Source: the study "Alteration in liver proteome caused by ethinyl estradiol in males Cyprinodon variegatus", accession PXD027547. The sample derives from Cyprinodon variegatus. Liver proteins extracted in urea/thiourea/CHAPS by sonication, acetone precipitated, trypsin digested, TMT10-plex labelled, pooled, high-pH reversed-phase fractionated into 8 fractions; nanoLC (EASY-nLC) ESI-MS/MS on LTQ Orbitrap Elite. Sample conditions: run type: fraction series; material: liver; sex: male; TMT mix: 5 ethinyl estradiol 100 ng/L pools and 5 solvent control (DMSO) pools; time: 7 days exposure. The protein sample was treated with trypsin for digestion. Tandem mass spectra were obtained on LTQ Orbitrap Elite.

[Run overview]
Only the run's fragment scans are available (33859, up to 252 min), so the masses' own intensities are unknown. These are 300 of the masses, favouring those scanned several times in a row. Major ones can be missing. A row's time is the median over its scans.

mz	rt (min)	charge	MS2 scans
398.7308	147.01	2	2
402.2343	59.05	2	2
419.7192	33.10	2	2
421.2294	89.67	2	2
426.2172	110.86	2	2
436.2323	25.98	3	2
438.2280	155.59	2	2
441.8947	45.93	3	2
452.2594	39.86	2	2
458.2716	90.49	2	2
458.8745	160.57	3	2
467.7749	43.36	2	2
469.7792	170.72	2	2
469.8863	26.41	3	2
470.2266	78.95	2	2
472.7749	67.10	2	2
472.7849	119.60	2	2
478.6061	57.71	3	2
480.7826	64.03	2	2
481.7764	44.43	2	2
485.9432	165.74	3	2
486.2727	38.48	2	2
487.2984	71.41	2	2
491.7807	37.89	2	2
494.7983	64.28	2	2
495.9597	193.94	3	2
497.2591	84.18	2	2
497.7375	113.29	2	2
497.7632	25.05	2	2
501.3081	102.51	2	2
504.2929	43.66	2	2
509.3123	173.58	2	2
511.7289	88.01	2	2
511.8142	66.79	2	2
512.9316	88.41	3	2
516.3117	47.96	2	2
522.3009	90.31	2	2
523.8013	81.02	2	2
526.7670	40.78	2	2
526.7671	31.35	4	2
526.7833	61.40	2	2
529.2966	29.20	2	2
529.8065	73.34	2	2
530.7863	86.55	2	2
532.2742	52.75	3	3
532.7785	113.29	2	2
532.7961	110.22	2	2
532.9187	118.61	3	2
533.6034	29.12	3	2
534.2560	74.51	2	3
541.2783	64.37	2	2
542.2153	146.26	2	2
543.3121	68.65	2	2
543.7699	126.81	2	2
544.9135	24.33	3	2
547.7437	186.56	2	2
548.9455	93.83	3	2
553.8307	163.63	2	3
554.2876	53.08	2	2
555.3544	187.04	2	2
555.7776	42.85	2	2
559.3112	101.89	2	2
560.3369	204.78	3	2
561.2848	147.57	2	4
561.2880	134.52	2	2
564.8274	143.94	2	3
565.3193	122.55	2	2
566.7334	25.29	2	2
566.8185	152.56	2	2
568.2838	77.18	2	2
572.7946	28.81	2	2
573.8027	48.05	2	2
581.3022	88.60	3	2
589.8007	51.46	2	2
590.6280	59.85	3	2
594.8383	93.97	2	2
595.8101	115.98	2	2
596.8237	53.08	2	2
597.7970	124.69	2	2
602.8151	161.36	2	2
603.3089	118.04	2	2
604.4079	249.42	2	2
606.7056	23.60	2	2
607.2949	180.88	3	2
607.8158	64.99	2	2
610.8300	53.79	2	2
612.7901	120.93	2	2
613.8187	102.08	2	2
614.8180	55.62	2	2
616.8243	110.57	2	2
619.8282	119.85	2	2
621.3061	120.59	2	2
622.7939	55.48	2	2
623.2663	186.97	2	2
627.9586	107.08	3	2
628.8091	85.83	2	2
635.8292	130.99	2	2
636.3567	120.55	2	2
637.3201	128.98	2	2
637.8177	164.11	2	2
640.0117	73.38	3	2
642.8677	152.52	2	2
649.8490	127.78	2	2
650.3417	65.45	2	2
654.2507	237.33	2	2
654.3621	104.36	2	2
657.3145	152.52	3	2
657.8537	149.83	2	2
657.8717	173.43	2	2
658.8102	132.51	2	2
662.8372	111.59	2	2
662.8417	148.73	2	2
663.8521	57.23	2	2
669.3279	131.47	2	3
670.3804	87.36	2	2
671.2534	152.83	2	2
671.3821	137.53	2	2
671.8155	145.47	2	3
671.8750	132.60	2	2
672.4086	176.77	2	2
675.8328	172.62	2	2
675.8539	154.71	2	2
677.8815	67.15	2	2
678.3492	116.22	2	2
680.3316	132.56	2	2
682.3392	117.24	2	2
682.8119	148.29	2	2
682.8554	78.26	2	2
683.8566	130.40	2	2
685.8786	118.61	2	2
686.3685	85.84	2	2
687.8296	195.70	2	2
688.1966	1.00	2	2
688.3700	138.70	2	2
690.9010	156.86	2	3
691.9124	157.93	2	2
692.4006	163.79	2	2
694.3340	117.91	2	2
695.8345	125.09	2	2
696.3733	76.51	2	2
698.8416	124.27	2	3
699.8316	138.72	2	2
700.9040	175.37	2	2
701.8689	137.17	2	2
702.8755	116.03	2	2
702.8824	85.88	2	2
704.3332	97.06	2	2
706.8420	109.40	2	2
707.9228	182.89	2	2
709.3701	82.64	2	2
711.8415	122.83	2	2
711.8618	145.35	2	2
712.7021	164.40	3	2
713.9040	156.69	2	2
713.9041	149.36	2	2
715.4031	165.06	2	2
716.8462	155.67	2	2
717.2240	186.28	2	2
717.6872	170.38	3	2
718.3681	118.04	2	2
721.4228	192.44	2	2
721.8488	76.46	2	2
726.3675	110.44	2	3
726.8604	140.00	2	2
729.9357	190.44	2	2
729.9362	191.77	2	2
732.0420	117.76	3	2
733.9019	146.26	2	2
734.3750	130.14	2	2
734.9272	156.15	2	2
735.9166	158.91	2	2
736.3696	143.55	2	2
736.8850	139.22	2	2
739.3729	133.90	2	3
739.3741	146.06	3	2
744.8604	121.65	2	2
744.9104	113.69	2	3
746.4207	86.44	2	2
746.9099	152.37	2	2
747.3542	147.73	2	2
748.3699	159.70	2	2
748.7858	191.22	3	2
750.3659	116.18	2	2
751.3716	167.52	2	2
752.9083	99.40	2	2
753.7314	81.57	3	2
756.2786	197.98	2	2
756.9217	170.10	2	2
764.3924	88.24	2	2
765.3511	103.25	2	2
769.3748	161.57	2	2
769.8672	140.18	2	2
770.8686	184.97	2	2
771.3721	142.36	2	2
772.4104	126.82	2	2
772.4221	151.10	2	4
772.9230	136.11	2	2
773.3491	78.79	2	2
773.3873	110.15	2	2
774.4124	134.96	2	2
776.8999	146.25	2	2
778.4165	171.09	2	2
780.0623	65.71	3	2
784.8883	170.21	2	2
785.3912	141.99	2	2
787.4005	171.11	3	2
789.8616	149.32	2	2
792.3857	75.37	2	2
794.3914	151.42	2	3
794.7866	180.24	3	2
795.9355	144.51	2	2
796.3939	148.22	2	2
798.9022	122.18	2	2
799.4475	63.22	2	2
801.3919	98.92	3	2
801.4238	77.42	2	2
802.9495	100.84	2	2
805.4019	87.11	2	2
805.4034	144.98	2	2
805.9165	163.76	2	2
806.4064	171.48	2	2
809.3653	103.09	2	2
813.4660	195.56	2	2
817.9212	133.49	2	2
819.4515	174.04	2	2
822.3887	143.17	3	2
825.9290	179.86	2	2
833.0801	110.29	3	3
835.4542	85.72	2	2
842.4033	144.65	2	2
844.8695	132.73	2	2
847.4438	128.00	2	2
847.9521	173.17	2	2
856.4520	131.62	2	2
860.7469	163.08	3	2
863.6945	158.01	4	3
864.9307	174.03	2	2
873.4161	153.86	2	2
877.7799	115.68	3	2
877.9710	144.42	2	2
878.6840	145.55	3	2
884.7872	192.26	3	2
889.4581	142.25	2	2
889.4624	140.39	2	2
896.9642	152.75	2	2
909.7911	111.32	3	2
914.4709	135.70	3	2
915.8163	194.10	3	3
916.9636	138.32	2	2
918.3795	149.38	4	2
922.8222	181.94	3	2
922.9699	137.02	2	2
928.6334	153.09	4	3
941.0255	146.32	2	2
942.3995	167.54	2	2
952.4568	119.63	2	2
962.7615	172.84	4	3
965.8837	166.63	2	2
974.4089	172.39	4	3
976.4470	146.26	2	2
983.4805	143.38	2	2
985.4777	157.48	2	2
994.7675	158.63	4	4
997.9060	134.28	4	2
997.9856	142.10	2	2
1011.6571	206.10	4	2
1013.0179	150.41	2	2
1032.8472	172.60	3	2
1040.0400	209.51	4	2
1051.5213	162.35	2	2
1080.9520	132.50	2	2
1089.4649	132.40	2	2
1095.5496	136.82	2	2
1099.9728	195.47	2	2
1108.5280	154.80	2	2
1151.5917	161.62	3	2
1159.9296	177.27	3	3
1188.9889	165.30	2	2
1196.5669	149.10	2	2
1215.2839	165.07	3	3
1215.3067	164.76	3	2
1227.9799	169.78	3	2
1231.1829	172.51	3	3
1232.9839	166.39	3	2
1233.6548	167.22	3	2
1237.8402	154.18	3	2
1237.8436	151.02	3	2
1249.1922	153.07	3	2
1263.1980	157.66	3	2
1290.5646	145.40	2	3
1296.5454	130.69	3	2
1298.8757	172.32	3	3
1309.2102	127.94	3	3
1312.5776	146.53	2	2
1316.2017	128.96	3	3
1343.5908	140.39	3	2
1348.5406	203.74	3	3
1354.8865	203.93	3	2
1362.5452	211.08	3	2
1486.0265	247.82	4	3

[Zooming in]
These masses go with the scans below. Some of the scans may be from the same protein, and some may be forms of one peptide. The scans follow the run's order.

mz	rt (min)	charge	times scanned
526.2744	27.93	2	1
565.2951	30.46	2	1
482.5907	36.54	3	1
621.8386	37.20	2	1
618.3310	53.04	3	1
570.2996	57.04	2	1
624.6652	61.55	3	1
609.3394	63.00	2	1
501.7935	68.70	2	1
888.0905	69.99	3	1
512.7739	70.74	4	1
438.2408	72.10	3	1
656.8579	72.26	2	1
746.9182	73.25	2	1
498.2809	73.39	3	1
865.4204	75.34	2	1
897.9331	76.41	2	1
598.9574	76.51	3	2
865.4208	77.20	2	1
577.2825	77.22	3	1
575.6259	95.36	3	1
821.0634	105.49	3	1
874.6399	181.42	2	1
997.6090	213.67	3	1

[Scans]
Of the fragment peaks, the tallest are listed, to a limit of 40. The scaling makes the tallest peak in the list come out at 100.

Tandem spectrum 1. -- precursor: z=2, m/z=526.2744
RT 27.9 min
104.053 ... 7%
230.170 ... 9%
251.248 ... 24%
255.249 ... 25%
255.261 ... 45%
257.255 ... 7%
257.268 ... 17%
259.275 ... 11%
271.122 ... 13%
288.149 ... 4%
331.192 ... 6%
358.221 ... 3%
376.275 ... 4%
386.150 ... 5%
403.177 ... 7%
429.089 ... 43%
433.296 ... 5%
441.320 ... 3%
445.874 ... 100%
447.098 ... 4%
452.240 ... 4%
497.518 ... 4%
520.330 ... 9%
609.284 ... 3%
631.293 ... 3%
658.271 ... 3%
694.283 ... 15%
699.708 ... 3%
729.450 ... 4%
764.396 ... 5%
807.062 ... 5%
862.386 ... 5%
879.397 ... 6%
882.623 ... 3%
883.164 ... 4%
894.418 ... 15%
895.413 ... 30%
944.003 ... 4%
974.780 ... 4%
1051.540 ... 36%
Plausible peptides:
#1 MRDESGK[+229.1629] (prob. 80%)
Peak annotations:
mz,ion
1051.540,p
271.122,b2-NH3
230.170,tag ion
520.330,y3
403.177,b3
104.053,immonium M
764.396,y5
386.150,b3-NH3
433.296,y2
452.240,y6-NH3++
376.275,y1
288.149,b2

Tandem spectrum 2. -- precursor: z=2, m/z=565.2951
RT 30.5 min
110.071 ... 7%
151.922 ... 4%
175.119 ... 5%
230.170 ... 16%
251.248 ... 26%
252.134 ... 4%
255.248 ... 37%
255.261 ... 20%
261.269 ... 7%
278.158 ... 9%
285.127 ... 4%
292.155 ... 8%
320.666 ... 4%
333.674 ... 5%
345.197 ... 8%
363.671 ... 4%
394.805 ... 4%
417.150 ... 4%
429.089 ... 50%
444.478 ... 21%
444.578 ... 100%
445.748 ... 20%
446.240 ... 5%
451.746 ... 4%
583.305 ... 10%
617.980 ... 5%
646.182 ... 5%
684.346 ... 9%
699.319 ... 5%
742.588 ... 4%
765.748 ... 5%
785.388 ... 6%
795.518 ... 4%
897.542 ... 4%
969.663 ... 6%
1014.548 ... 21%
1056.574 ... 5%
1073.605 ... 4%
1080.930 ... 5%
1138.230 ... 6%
Plausible peptides:
#1 [+229.1629]-DTHTVGRD (prob. 55%)
Peak annotations:
mz,ion
230.170,tag ion
583.305,b3
684.346,b4
345.197,b1
110.071,immonium H
785.388,y7
333.674,b4-H2O++
446.240,b2

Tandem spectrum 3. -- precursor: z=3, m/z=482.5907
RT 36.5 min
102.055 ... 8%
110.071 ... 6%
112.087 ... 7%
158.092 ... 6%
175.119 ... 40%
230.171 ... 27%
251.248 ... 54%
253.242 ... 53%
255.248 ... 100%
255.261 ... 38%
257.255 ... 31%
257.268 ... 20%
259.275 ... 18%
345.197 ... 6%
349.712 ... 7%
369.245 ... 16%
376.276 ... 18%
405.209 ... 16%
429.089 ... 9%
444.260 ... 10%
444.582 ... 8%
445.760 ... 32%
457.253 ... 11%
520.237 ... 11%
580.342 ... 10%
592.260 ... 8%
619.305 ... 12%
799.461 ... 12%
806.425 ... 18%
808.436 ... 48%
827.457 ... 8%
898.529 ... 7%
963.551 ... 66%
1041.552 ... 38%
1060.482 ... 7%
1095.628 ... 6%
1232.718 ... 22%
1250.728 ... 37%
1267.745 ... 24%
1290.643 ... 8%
Plausible peptides:
#1 [+229.1629]-RPNETVDTER (prob. 98%)
Peak annotations:
mz,ion
175.119,y1
1041.552,b7
230.171,tag ion
405.209,y3
619.305,y5
799.461,a5
520.237,y4
580.342,b3-NH3
827.457,b5
102.055,immonium E
1060.482,y9
112.087,immonium R-NH3
158.092,y1-NH3

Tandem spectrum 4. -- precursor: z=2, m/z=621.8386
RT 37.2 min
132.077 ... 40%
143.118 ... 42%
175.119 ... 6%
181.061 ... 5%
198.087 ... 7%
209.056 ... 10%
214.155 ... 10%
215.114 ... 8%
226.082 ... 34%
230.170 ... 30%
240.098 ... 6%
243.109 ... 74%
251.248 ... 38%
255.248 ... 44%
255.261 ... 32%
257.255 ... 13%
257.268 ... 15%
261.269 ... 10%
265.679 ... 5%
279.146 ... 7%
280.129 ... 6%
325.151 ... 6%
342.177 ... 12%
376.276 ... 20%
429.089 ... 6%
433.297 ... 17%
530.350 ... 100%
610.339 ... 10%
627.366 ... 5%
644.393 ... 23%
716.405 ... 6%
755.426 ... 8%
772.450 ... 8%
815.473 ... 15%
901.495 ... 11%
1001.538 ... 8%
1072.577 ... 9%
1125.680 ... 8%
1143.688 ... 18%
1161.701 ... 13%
Plausible peptides:
#1 NQVEQNPGK[+229.1629] (prob. 99%)
Peak annotations:
mz,ion
530.350,y3
243.109,b2
226.082,b2-NH3
230.170,tag ion
644.393,y4
376.276,y1
433.297,y2
342.177,b3
901.495,y6
755.426,y5-NH3
215.114,a2
772.450,y5
325.151,b3-NH3
627.366,y4-NH3

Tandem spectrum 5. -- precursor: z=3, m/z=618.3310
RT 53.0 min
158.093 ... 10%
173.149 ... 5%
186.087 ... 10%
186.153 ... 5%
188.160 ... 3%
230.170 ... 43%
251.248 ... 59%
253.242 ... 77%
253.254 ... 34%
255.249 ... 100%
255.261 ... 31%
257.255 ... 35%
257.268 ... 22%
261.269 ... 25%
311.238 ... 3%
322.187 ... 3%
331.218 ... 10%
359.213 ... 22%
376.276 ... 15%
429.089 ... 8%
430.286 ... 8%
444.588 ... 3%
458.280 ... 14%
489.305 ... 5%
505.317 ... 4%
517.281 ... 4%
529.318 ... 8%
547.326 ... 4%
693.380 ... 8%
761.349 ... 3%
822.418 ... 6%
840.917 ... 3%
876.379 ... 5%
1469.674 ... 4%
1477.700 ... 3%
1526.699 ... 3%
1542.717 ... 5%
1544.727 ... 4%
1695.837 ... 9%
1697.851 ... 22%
Plausible peptides:
#1 [+229.1629]-TADEDDK[+229.1629]EDK[+229.1629] (prob. 85%)
Peak annotations:
mz,ion
230.170,tag ion
376.276,y1
331.218,b1
876.379,b6
489.305,y4++
517.281,b3
761.349,b5
1477.700,b9

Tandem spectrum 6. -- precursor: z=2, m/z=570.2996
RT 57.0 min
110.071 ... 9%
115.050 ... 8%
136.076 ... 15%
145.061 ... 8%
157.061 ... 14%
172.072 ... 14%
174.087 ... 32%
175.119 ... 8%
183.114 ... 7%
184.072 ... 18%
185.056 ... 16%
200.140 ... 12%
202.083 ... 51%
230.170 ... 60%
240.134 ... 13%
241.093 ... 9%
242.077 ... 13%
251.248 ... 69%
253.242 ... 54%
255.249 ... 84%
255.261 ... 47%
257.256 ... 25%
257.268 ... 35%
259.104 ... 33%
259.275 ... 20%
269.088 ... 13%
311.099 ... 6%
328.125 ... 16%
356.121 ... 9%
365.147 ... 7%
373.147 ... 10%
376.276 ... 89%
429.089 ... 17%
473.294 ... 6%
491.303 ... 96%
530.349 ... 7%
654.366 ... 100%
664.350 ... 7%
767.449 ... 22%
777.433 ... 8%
Plausible peptides:
#1 NSGNLYDK[+229.1629] (prob. 99%)
Peak annotations:
mz,ion
654.366,y3
491.303,y2
376.276,y1
230.170,tag ion
202.083,b2
259.104,b3
174.087,a2
767.449,y4
184.072,b2-H2O
185.056,b2-NH3
136.076,immonium Y
172.072,internal GN
242.077,b3-NH3
373.147,b4
356.121,b4-NH3
241.093,b3-H2O
145.061,internal SG
473.294,y2-H2O

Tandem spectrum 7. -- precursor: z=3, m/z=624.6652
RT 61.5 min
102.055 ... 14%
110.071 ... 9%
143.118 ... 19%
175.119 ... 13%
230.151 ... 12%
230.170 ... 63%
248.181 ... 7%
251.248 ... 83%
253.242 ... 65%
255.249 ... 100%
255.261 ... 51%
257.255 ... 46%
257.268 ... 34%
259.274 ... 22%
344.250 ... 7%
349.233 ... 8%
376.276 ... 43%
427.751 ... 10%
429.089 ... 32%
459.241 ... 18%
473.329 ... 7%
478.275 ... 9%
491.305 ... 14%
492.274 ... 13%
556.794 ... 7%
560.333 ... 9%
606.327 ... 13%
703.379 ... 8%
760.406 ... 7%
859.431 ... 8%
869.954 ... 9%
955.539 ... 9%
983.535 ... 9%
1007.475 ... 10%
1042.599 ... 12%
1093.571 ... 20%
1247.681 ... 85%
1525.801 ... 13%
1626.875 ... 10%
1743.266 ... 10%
Plausible peptides:
#1 [+229.1629]-RPIEEEEGPDDK[+229.1629] (prob. 90%)
Peak annotations:
mz,ion
230.170,tag ion
376.276,y1
491.305,y2
102.055,immonium E
606.327,y3
492.274,b6++
427.751,b5++
983.535,b6
955.539,a6
703.379,y4
556.794,b7++
760.406,y5

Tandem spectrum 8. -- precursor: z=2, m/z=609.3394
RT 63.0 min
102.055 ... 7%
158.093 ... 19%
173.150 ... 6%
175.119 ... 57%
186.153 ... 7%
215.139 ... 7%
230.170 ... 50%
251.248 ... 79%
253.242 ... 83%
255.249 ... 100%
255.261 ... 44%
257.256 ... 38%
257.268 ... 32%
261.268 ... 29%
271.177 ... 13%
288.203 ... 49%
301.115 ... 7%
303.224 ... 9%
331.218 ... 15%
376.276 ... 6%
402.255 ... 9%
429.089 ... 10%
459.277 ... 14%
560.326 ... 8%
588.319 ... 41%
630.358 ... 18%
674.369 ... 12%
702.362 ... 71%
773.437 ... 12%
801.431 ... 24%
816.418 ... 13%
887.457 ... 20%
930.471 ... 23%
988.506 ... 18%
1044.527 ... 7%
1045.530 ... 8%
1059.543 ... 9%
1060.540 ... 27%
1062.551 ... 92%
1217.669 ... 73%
Plausible peptides:
#1 [+229.1629]-TAGENVELR (prob. 99%)
Peak annotations:
mz,ion
1217.669,p
702.362,b5
175.119,y1
230.170,tag ion
288.203,y2
588.319,b4
801.431,b6
930.471,b7
887.457,y8
158.093,y1-NH3
630.358,y5
331.218,b1
459.277,b3
816.418,y7
271.177,y2-NH3
674.369,a5
773.437,a6
303.224,a1
402.255,b2
560.326,a4
102.055,immonium E
301.115,internal GEN

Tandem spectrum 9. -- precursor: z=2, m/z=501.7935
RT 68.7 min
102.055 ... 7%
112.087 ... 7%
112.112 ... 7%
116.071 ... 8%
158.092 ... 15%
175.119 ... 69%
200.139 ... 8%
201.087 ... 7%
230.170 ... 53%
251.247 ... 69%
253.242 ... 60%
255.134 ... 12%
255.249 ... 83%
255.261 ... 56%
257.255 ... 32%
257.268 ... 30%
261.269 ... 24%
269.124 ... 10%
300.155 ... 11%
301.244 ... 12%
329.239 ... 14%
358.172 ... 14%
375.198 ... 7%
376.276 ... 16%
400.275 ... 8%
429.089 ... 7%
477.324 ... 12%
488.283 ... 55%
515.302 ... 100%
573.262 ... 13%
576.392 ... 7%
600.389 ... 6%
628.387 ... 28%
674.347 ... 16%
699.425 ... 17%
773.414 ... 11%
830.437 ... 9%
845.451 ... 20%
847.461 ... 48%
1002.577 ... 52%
Plausible peptides:
#1 [+229.1629]-VADIAER (prob. 99%)
Peak annotations:
mz,ion
515.302,b3
175.119,y1
488.283,y4
230.170,tag ion
1002.577,p
628.387,b4
699.425,b5
674.347,y6
158.092,y1-NH3
358.172,y3-NH3
329.239,b1
301.244,a1
300.155,internal ADI
400.275,b2
112.087,immonium R-NH3
102.055,immonium E
375.198,y3
600.389,a4

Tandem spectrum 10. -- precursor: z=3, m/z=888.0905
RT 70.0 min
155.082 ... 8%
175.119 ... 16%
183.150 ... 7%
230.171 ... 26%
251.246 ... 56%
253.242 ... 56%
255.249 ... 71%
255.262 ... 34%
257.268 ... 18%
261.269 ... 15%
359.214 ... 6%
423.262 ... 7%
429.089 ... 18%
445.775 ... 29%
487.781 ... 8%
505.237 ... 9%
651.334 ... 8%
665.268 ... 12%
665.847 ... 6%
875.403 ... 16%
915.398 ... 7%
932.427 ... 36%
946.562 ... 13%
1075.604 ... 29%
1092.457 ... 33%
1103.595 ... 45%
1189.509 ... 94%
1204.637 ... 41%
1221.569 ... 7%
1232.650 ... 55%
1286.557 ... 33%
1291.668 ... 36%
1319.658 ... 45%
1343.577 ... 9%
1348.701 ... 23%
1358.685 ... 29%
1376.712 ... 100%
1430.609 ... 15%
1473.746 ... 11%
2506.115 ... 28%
Plausible peptides:
#1 [+229.1629]-EK[+229.1629]EEEESGPPC[+57.0215]GPIC[+57.0215]SNER (prob. 99%)
Peak annotations:
mz,ion
1376.712,b8
1189.509,y10
1232.650,b6
1319.658,b7
1103.595,b5
932.427,y8
1092.457,y9
1286.557,y11
1075.604,a5
1358.685,b8-H2O
230.171,tag ion
1348.701,a8
875.403,y7
175.119,y1
1430.609,y13
665.268,y5
1473.746,b9
505.237,y4
1343.577,y12
487.781,b4++
651.334,b7-H2O++
155.082,internal GP
915.398,y8-NH3
423.262,b3++
359.214,b1

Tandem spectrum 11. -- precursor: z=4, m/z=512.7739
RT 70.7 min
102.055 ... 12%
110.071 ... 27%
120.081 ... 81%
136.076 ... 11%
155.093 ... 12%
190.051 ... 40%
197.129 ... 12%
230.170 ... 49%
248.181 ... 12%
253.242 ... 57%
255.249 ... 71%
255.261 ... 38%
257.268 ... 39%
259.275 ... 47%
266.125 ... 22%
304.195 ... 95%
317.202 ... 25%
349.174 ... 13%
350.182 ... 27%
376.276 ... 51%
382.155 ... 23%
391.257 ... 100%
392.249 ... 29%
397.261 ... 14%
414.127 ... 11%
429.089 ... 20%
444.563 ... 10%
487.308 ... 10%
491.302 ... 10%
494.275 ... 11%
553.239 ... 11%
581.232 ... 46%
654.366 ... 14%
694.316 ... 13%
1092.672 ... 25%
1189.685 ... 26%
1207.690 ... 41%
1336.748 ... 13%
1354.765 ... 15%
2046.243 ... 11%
Plausible peptides:
#1 HQEGEIFDTEK[+229.1629]EK[+229.1629] (prob. 99%)
Peak annotations:
mz,ion
120.081,immonium F
376.276,y1
230.170,tag ion
581.232,b5
1207.690,y6
110.071,immonium H
1189.685,y6-H2O
1092.672,y5
266.125,b2
1354.765,y7
694.316,b6
1336.748,y7-H2O
102.055,immonium E
553.239,a5
487.308,y2-H2O

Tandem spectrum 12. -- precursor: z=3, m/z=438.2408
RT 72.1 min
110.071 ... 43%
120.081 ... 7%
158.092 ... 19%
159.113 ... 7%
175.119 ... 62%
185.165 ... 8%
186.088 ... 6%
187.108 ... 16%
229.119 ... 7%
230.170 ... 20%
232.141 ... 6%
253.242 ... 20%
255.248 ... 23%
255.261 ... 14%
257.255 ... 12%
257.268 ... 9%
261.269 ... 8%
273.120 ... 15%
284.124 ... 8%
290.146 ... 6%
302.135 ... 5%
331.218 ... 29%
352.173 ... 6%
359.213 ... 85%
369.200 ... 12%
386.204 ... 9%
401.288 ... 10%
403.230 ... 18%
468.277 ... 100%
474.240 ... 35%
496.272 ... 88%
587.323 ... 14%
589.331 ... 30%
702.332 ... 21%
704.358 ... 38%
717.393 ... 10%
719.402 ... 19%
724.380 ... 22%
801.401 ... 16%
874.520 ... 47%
Plausible peptides:
#1 [+229.1629]-EHIDSVLDR (prob. 99%)
Peak annotations:
mz,ion
468.277,a2
496.272,b2
359.213,b1
175.119,y1
110.071,immonium H
704.358,y6
589.331,y5
331.218,a1
724.380,b4
230.170,tag ion
158.092,y1-NH3
403.230,y3
187.108,internal SV
273.120,y2-NH3
386.204,y3-NH3
284.124,internal DSV-H2O
229.119,internal ID
159.113,internal SV-CO
290.146,y2
302.135,internal DSV

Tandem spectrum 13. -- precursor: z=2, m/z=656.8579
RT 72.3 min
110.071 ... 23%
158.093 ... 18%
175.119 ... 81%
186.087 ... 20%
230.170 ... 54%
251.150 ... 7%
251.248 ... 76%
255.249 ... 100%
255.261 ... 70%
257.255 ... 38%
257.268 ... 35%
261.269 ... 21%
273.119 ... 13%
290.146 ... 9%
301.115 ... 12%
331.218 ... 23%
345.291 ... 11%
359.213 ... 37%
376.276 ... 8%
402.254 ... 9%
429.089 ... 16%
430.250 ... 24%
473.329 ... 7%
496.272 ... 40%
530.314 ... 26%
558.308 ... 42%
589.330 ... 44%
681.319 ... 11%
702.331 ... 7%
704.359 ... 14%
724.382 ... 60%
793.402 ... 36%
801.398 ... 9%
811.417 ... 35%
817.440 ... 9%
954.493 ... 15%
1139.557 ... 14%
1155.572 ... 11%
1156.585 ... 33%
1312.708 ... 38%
The same neutral mass as scan 12, in a different charge state and at about the same time. The peaks in common include scan 12's b1, b2, b4, y1, y2, y5 and y6.
Plausible peptides:
#1 [+229.1629]-EHIDSVLDR (prob. 99%)
Peak annotations:
mz,ion
175.119,y1
724.382,b4
230.170,tag ion
589.330,y5
496.272,b2
1312.708,p
359.213,b1
793.402,b5-H2O
811.417,b5
110.071,immonium H
331.218,a1
158.093,y1-NH3
954.493,y8
704.359,y6
273.119,y2-NH3
817.440,y7
290.146,y2

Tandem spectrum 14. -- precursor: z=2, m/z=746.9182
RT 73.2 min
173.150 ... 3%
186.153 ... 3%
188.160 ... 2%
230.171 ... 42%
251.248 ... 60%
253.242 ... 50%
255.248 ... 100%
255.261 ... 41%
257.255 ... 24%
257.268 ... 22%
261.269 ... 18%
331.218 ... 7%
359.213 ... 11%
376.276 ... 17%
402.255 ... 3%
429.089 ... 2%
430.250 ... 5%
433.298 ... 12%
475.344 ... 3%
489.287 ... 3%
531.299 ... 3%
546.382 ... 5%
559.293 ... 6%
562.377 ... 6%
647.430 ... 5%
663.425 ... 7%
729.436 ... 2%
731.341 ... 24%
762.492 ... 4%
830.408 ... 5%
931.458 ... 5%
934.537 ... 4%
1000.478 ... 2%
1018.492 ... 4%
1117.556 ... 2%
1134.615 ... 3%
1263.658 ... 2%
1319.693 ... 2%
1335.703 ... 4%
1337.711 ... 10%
Plausible peptides:
#1 [+229.1629]-EAEGDVTSVK[+229.1629] (prob. 99%)
Peak annotations:
mz,ion
230.171,tag ion
731.341,b5
376.276,y1
359.213,b1
331.218,a1
663.425,y4
562.377,y3
559.293,b3
830.408,b6
430.250,b2
931.458,b7
1018.492,b8
934.537,y7
762.492,y5
475.344,y2
1134.615,y9
531.299,a3
402.255,a2
1000.478,b8-H2O
1117.556,b9

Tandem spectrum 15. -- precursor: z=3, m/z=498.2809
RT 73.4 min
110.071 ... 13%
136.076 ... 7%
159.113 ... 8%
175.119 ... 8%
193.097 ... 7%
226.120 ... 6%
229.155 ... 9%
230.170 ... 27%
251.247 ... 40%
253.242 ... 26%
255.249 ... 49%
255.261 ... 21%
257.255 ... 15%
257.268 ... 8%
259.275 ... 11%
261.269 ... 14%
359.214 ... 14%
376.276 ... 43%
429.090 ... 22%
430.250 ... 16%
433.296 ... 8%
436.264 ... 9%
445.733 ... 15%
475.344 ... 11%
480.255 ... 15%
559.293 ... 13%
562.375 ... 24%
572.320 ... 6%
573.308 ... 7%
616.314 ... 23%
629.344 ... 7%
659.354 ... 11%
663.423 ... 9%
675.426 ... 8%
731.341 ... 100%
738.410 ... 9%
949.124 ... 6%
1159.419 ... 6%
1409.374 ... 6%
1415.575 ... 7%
Same neutral mass as scan 14, at another charge and at about the same time. Recurring here: scan 14's b1, b2, b3, b5, y1, y2, y3 and y4.
Plausible peptides:
#1 [+229.1629]-EAEGDVTSVK[+229.1629] (prob. 99%)
Peak annotations:
mz,ion
731.341,b5
376.276,y1
230.170,tag ion
562.375,y3
616.314,b4
430.250,b2
359.214,b1
559.293,b3
475.344,y2
663.423,y4

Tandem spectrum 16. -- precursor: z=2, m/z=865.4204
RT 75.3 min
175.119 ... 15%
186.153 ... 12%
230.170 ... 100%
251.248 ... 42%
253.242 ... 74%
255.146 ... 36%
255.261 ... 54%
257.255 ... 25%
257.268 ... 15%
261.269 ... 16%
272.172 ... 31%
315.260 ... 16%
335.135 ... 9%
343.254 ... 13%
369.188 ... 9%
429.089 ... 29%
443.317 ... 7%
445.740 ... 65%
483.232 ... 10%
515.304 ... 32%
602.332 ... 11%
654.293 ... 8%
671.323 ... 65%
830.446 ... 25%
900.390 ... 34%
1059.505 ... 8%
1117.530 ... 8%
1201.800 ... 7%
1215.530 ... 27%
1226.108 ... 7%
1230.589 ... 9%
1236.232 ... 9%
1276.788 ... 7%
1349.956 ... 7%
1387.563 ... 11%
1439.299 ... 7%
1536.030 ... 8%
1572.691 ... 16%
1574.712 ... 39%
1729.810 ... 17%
Plausible peptides:
#1 [+229.1629]-IGDSLDNN[+0.9840]GNNNPR (prob. 99%)
Peak annotations:
mz,ion
230.170,tag ion
671.323,y6
255.146,y2-NH3
900.390,y8
515.304,b3
272.172,y2
1215.530,y11
830.446,b6
315.260,a1
175.119,y1
343.254,b1
1387.563,y13
602.332,b4
483.232,y4-NH3
369.188,y3-NH3
1230.589,b10
1059.505,b8
654.293,y6-NH3

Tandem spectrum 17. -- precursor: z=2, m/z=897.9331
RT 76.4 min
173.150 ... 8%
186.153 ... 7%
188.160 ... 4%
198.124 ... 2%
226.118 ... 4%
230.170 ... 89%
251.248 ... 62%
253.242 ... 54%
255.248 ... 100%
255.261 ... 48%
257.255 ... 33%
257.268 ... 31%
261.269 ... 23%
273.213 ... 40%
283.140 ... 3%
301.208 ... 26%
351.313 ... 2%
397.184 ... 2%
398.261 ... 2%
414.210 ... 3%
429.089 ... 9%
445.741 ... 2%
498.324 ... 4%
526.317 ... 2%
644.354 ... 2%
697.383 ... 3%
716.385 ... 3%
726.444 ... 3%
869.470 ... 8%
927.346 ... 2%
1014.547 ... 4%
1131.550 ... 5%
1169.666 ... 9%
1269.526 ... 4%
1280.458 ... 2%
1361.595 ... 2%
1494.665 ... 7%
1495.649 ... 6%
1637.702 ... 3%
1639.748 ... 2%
Plausible peptides:
#1 [+229.1629]-APQGNK[+229.1629]DFDDDD (prob. 99%)
Peak annotations:
mz,ion
230.170,tag ion
273.213,a1
301.208,b1
1169.666,b7
1494.665,y11
498.324,a3
1269.526,y9
697.383,b5
716.385,b9++
526.317,b3
398.261,b2

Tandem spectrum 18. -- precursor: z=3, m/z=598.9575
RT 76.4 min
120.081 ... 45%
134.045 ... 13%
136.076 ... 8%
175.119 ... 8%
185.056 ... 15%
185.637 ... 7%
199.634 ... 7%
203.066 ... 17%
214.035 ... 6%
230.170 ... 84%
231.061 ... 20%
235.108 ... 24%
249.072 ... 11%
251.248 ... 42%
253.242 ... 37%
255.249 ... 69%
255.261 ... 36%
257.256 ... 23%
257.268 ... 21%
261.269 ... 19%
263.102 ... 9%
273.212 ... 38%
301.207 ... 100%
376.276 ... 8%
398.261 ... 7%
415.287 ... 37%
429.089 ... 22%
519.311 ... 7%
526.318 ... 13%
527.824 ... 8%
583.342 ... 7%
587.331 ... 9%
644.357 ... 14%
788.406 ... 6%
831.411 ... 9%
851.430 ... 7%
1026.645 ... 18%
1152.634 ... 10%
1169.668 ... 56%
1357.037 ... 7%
The same neutral mass as scan 17, in a different charge state and at about the same time. Shared peaks include that scan's b1, b2, b3 and b7.
Plausible peptides:
#1 [+229.1629]-APQGNK[+229.1629]DFDDDD (prob. 99%)
Peak annotations:
mz,ion
301.207,b1
230.170,tag ion
1169.668,b7
120.081,immonium F
273.212,a1
231.061,y2-H2O
644.357,internal GNK[+229.1629]D
134.045,y1
526.318,b3
249.072,y2
1152.634,b7-NH3
587.331,internal NK[+229.1629]D
831.411,b11++
527.824,b6++
398.261,b2
519.311,b6-NH3++
583.342,b4

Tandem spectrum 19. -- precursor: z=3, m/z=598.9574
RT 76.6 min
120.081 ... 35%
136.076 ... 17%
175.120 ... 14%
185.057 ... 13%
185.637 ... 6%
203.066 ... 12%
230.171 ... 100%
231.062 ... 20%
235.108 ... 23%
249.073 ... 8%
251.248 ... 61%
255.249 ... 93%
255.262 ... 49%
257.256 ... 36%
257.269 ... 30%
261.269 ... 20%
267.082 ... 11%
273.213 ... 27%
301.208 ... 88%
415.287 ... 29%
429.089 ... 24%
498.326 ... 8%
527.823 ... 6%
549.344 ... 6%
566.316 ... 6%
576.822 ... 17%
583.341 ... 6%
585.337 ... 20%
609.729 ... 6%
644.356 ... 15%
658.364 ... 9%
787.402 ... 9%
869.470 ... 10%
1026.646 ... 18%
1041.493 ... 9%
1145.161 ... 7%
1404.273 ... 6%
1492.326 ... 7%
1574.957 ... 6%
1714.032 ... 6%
The same precursor as scan 18 and at about the same time. Shared peaks include scan 18's b1, b4, b6++ and y2.
Plausible peptides:
#1 [+229.1629]-APQGNK[+229.1629]DFDDDD (prob. 90%)
Peak annotations:
mz,ion
230.171,tag ion
301.208,b1
120.081,immonium F
273.213,a1
585.337,b7++
231.062,y2-H2O
576.822,b7-NH3++
644.356,internal GNK[+229.1629]D
869.470,internal PQGNK[+229.1629]D
498.326,a3
249.073,y2
583.341,b4
527.823,b6++
566.316,b4-NH3

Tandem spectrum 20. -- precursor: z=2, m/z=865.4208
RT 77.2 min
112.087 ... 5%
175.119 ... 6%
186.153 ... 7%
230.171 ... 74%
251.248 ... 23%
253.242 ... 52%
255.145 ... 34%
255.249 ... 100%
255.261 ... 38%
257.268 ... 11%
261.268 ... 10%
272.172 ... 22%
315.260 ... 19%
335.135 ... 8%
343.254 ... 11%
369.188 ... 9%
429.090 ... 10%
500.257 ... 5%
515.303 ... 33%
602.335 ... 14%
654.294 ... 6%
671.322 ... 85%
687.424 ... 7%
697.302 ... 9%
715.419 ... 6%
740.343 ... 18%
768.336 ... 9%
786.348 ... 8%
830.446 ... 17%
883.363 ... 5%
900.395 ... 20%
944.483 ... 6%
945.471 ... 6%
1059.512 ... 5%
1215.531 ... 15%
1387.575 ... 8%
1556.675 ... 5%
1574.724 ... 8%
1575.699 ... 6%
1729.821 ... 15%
The same precursor as scan 16, but 2 min later. Recurring here: scan 16's b6, b8, y1, y2, y6, y8, y11 and y13.
Plausible peptides:
#1 [+229.1629]-IGDSLDNN[+0.9840]GNNNPR (prob. 99%)
Peak annotations:
mz,ion
671.322,y6
230.171,tag ion
255.145,y2-NH3
515.303,b3
272.172,y2
900.395,y8
315.260,a1
830.446,b6
1215.531,y11
1729.821,p
602.335,b4
343.254,b1
369.188,y3-NH3
1387.575,y13
786.348,y7
687.424,a5
654.294,y6-NH3
715.419,b5
944.483,b7
175.119,y1
883.363,y8-NH3
112.087,immonium R-NH3
1059.512,b8
500.257,y4

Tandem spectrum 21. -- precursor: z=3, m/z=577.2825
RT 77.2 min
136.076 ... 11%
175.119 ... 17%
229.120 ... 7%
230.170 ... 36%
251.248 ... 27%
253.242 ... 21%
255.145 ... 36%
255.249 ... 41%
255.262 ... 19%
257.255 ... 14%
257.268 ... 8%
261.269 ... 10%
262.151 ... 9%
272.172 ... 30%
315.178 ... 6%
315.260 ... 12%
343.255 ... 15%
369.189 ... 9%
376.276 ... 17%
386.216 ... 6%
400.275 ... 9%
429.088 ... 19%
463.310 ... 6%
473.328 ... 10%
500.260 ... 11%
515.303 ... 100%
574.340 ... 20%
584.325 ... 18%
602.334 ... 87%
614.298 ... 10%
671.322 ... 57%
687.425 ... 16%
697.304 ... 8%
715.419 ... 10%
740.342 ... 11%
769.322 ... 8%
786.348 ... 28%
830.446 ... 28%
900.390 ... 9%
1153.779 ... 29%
Same neutral mass as scan 16, at another charge, but 2 min later. The peaks in common include scan 16's b1, b3, b4, b6, y1, y2, y6 and y8.
Plausible peptides:
#1 [+229.1629]-IGDSLDNN[+0.9840]GNNNPR (prob. 90%)
Peak annotations:
mz,ion
515.303,b3
602.334,b4
671.322,y6
230.170,tag ion
255.145,y2-NH3
272.172,y2
786.348,y7
830.446,b6
574.340,a4
584.325,b4-H2O
175.119,y1
687.425,a5
343.255,b1
315.260,a1
500.260,y4
614.298,y5
715.419,b5
900.390,y8
369.189,y3-NH3
400.275,b2
769.322,y7-NH3
229.120,internal LD
386.216,y3

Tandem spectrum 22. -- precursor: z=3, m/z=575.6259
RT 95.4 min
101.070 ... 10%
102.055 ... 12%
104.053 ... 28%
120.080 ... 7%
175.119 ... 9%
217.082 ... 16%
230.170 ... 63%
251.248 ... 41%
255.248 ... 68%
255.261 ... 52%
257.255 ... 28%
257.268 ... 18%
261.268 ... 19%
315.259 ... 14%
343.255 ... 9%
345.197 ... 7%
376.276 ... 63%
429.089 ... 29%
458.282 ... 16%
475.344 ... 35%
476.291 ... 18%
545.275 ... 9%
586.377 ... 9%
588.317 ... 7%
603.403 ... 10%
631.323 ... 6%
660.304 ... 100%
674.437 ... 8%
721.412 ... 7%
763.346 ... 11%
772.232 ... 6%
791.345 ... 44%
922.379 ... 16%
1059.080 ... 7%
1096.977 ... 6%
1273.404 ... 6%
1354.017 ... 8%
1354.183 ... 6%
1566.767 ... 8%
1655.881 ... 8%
Plausible peptides:
#1 [+229.1629]-GEEDMMEAQVK[+229.1629] (prob. 99%)
Peak annotations:
mz,ion
660.304,b4
376.276,y1
230.170,tag ion
791.345,b5
475.344,y2
104.053,immonium M
922.379,b6
102.055,immonium E
763.346,a5
101.070,immonium Q
603.403,y3
545.275,b3
586.377,y3-NH3
674.437,y4

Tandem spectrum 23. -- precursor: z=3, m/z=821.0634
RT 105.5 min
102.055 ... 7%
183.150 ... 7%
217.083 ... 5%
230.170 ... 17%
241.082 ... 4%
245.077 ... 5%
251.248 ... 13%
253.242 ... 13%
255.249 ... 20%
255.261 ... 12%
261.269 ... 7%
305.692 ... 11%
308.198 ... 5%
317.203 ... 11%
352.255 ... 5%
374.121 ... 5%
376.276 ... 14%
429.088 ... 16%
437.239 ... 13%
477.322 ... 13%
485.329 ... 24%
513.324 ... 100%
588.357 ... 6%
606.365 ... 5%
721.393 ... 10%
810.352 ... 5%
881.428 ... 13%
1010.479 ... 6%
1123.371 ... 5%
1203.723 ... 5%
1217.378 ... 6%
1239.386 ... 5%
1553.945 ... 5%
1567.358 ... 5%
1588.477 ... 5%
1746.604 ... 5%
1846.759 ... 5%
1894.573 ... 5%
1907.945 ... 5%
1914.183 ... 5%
Plausible peptides:
#1 [+229.1629]-SPVPPLEEEDEEC[+57.0215]DETK[+229.1629] (prob. 99%)
Peak annotations:
mz,ion
513.324,b3
485.329,a3
230.170,tag ion
376.276,y1
437.239,internal PPLE
477.322,y2
881.428,y5
317.203,b1
721.393,y4
102.055,immonium E
588.357,y3-H2O
606.365,y3
217.083,internal ED-CO
374.121,internal EED
245.077,internal ED
308.198,internal PPL

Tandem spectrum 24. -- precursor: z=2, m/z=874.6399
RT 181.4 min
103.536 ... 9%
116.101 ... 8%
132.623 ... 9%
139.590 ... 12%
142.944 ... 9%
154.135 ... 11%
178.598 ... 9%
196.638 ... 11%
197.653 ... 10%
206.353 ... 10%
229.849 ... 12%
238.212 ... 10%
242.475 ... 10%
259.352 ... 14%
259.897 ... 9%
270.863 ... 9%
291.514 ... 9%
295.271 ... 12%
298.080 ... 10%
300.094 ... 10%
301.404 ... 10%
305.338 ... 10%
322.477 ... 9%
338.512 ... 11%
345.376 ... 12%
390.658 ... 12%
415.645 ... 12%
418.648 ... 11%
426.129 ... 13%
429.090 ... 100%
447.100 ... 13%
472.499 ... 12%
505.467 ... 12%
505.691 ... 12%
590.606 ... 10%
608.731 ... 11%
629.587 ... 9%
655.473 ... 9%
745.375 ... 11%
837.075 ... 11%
Plausible peptides: unidentified

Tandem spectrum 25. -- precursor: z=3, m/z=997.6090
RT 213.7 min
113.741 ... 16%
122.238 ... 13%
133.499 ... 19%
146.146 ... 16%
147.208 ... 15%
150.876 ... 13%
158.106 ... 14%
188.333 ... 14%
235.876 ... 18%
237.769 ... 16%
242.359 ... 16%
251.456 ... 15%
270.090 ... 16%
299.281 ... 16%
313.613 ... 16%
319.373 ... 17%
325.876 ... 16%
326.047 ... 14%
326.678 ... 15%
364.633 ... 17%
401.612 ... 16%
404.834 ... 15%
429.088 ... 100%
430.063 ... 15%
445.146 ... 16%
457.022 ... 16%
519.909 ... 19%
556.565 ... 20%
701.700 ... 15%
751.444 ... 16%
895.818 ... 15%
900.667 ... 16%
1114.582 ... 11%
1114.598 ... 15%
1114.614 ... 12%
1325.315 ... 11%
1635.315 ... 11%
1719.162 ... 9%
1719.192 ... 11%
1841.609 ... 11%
Plausible peptides: no confident match

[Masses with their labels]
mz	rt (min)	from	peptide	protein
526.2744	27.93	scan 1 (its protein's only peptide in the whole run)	MRDESGK[+229.1629] (uncertain)	Solute carrier family 25 member 1 (A0A3Q2DTK1), if the peptide is right (rests on one peptide)
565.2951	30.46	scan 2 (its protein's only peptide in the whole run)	[+229.1629]-DTHTVGRD (uncertain)	Chromosome 11 open reading frame 54 (A0A3Q2CDL4), if the peptide is right (rests on one peptide)
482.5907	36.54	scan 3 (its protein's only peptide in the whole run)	[+229.1629]-RPNETVDTER	RAB11 binding and LisH domain, coiled-coil and HEAT repeat containing (A0A3Q2CCD6) (rests on one peptide)
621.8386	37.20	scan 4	NQVEQNPGK[+229.1629]	Heterogeneous nuclear ribonucleoprotein Ub (A0A3Q2CDJ7)
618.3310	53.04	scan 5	[+229.1629]-TADEDDK[+229.1629]EDK[+229.1629]	RNA helicase (A0A3Q2CY18)
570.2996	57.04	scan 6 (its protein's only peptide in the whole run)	NSGNLYDK[+229.1629]	Dolichyl-diphosphooligosaccharide--protein glycosyltransferase subunit STT3B (A0A3Q2G7D5) (rests on one peptide)
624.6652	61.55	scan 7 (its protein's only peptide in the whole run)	[+229.1629]-RPIEEEEGPDDK[+229.1629]	Interleukin enhancer binding factor 3b (A0A3Q2FMH3) (rests on one peptide)
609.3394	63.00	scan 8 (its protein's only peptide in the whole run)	[+229.1629]-TAGENVELR	Synaptojanin-2-binding protein (A0A3Q2GMA3) (rests on one peptide)
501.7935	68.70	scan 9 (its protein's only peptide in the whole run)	[+229.1629]-VADIAER	Alanine--glyoxylate aminotransferase (A0A3Q2FHK7) (rests on one peptide)
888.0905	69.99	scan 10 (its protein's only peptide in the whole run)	[+229.1629]-EK[+229.1629]EEEESGPPC[+57.0215]GPIC[+57.0215]SNER	Proteasome activator complex subunit 1 (A0A3Q2CAW6) (rests on one peptide)
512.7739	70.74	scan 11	HQEGEIFDTEK[+229.1629]EK[+229.1629]	Large ribosomal subunit protein eL6 (A0A3Q2EC37)
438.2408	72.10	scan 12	[+229.1629]-EHIDSVLDR	a variant or close relative of Tubulin alpha chain (A0A3Q2CGU9)
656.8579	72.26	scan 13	[+229.1629]-EHIDSVLDR	a variant or close relative of Tubulin alpha chain (A0A3Q2CGU9)
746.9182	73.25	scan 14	[+229.1629]-EAEGDVTSVK[+229.1629]	T-complex protein 1 subunit theta (A0A3Q2FJ13)
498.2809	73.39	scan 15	[+229.1629]-EAEGDVTSVK[+229.1629]	T-complex protein 1 subunit theta (A0A3Q2FJ13)
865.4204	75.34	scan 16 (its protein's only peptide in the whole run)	[+229.1629]-IGDSLDNN[+0.9840]GNNNPR	Si:ch211-215k15.4 (A0A3Q2DAQ4) (rests on one peptide)
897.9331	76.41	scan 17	[+229.1629]-APQGNK[+229.1629]DFDDDD	T-complex protein 1 subunit theta (A0A3Q2FJ13)
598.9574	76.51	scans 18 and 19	[+229.1629]-APQGNK[+229.1629]DFDDDD	T-complex protein 1 subunit theta (A0A3Q2FJ13)
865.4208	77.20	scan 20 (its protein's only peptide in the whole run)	[+229.1629]-IGDSLDNN[+0.9840]GNNNPR	Si:ch211-215k15.4 (A0A3Q2DAQ4) (rests on one peptide)
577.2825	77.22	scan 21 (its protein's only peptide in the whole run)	[+229.1629]-IGDSLDNN[+0.9840]GNNNPR	Si:ch211-215k15.4 (A0A3Q2DAQ4) (rests on one peptide)
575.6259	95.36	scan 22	[+229.1629]-GEEDMMEAQVK[+229.1629]	T-complex protein 1 subunit theta (A0A3Q2FJ13)
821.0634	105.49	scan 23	[+229.1629]-SPVPPLEEEDEEC[+57.0215]DETK[+229.1629]	Heterogeneous nuclear ribonucleoprotein Ub (A0A3Q2CDJ7)
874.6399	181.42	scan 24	unknown	-
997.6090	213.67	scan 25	unknown	-

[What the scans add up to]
- Scans 4 and 23: 2 peptides of Heterogeneous nuclear ribonucleoprotein Ub (A0A3Q2CDJ7). These scans cover residues 179-195 and 413-421 of its 747 residues.
- Scans 14, 15, 17, 18, 19 and 22: 3 peptides of T-complex protein 1 subunit theta (A0A3Q2FJ13). These scans cover residues 226-235, 271-281 and 535-546 of its 546 residues.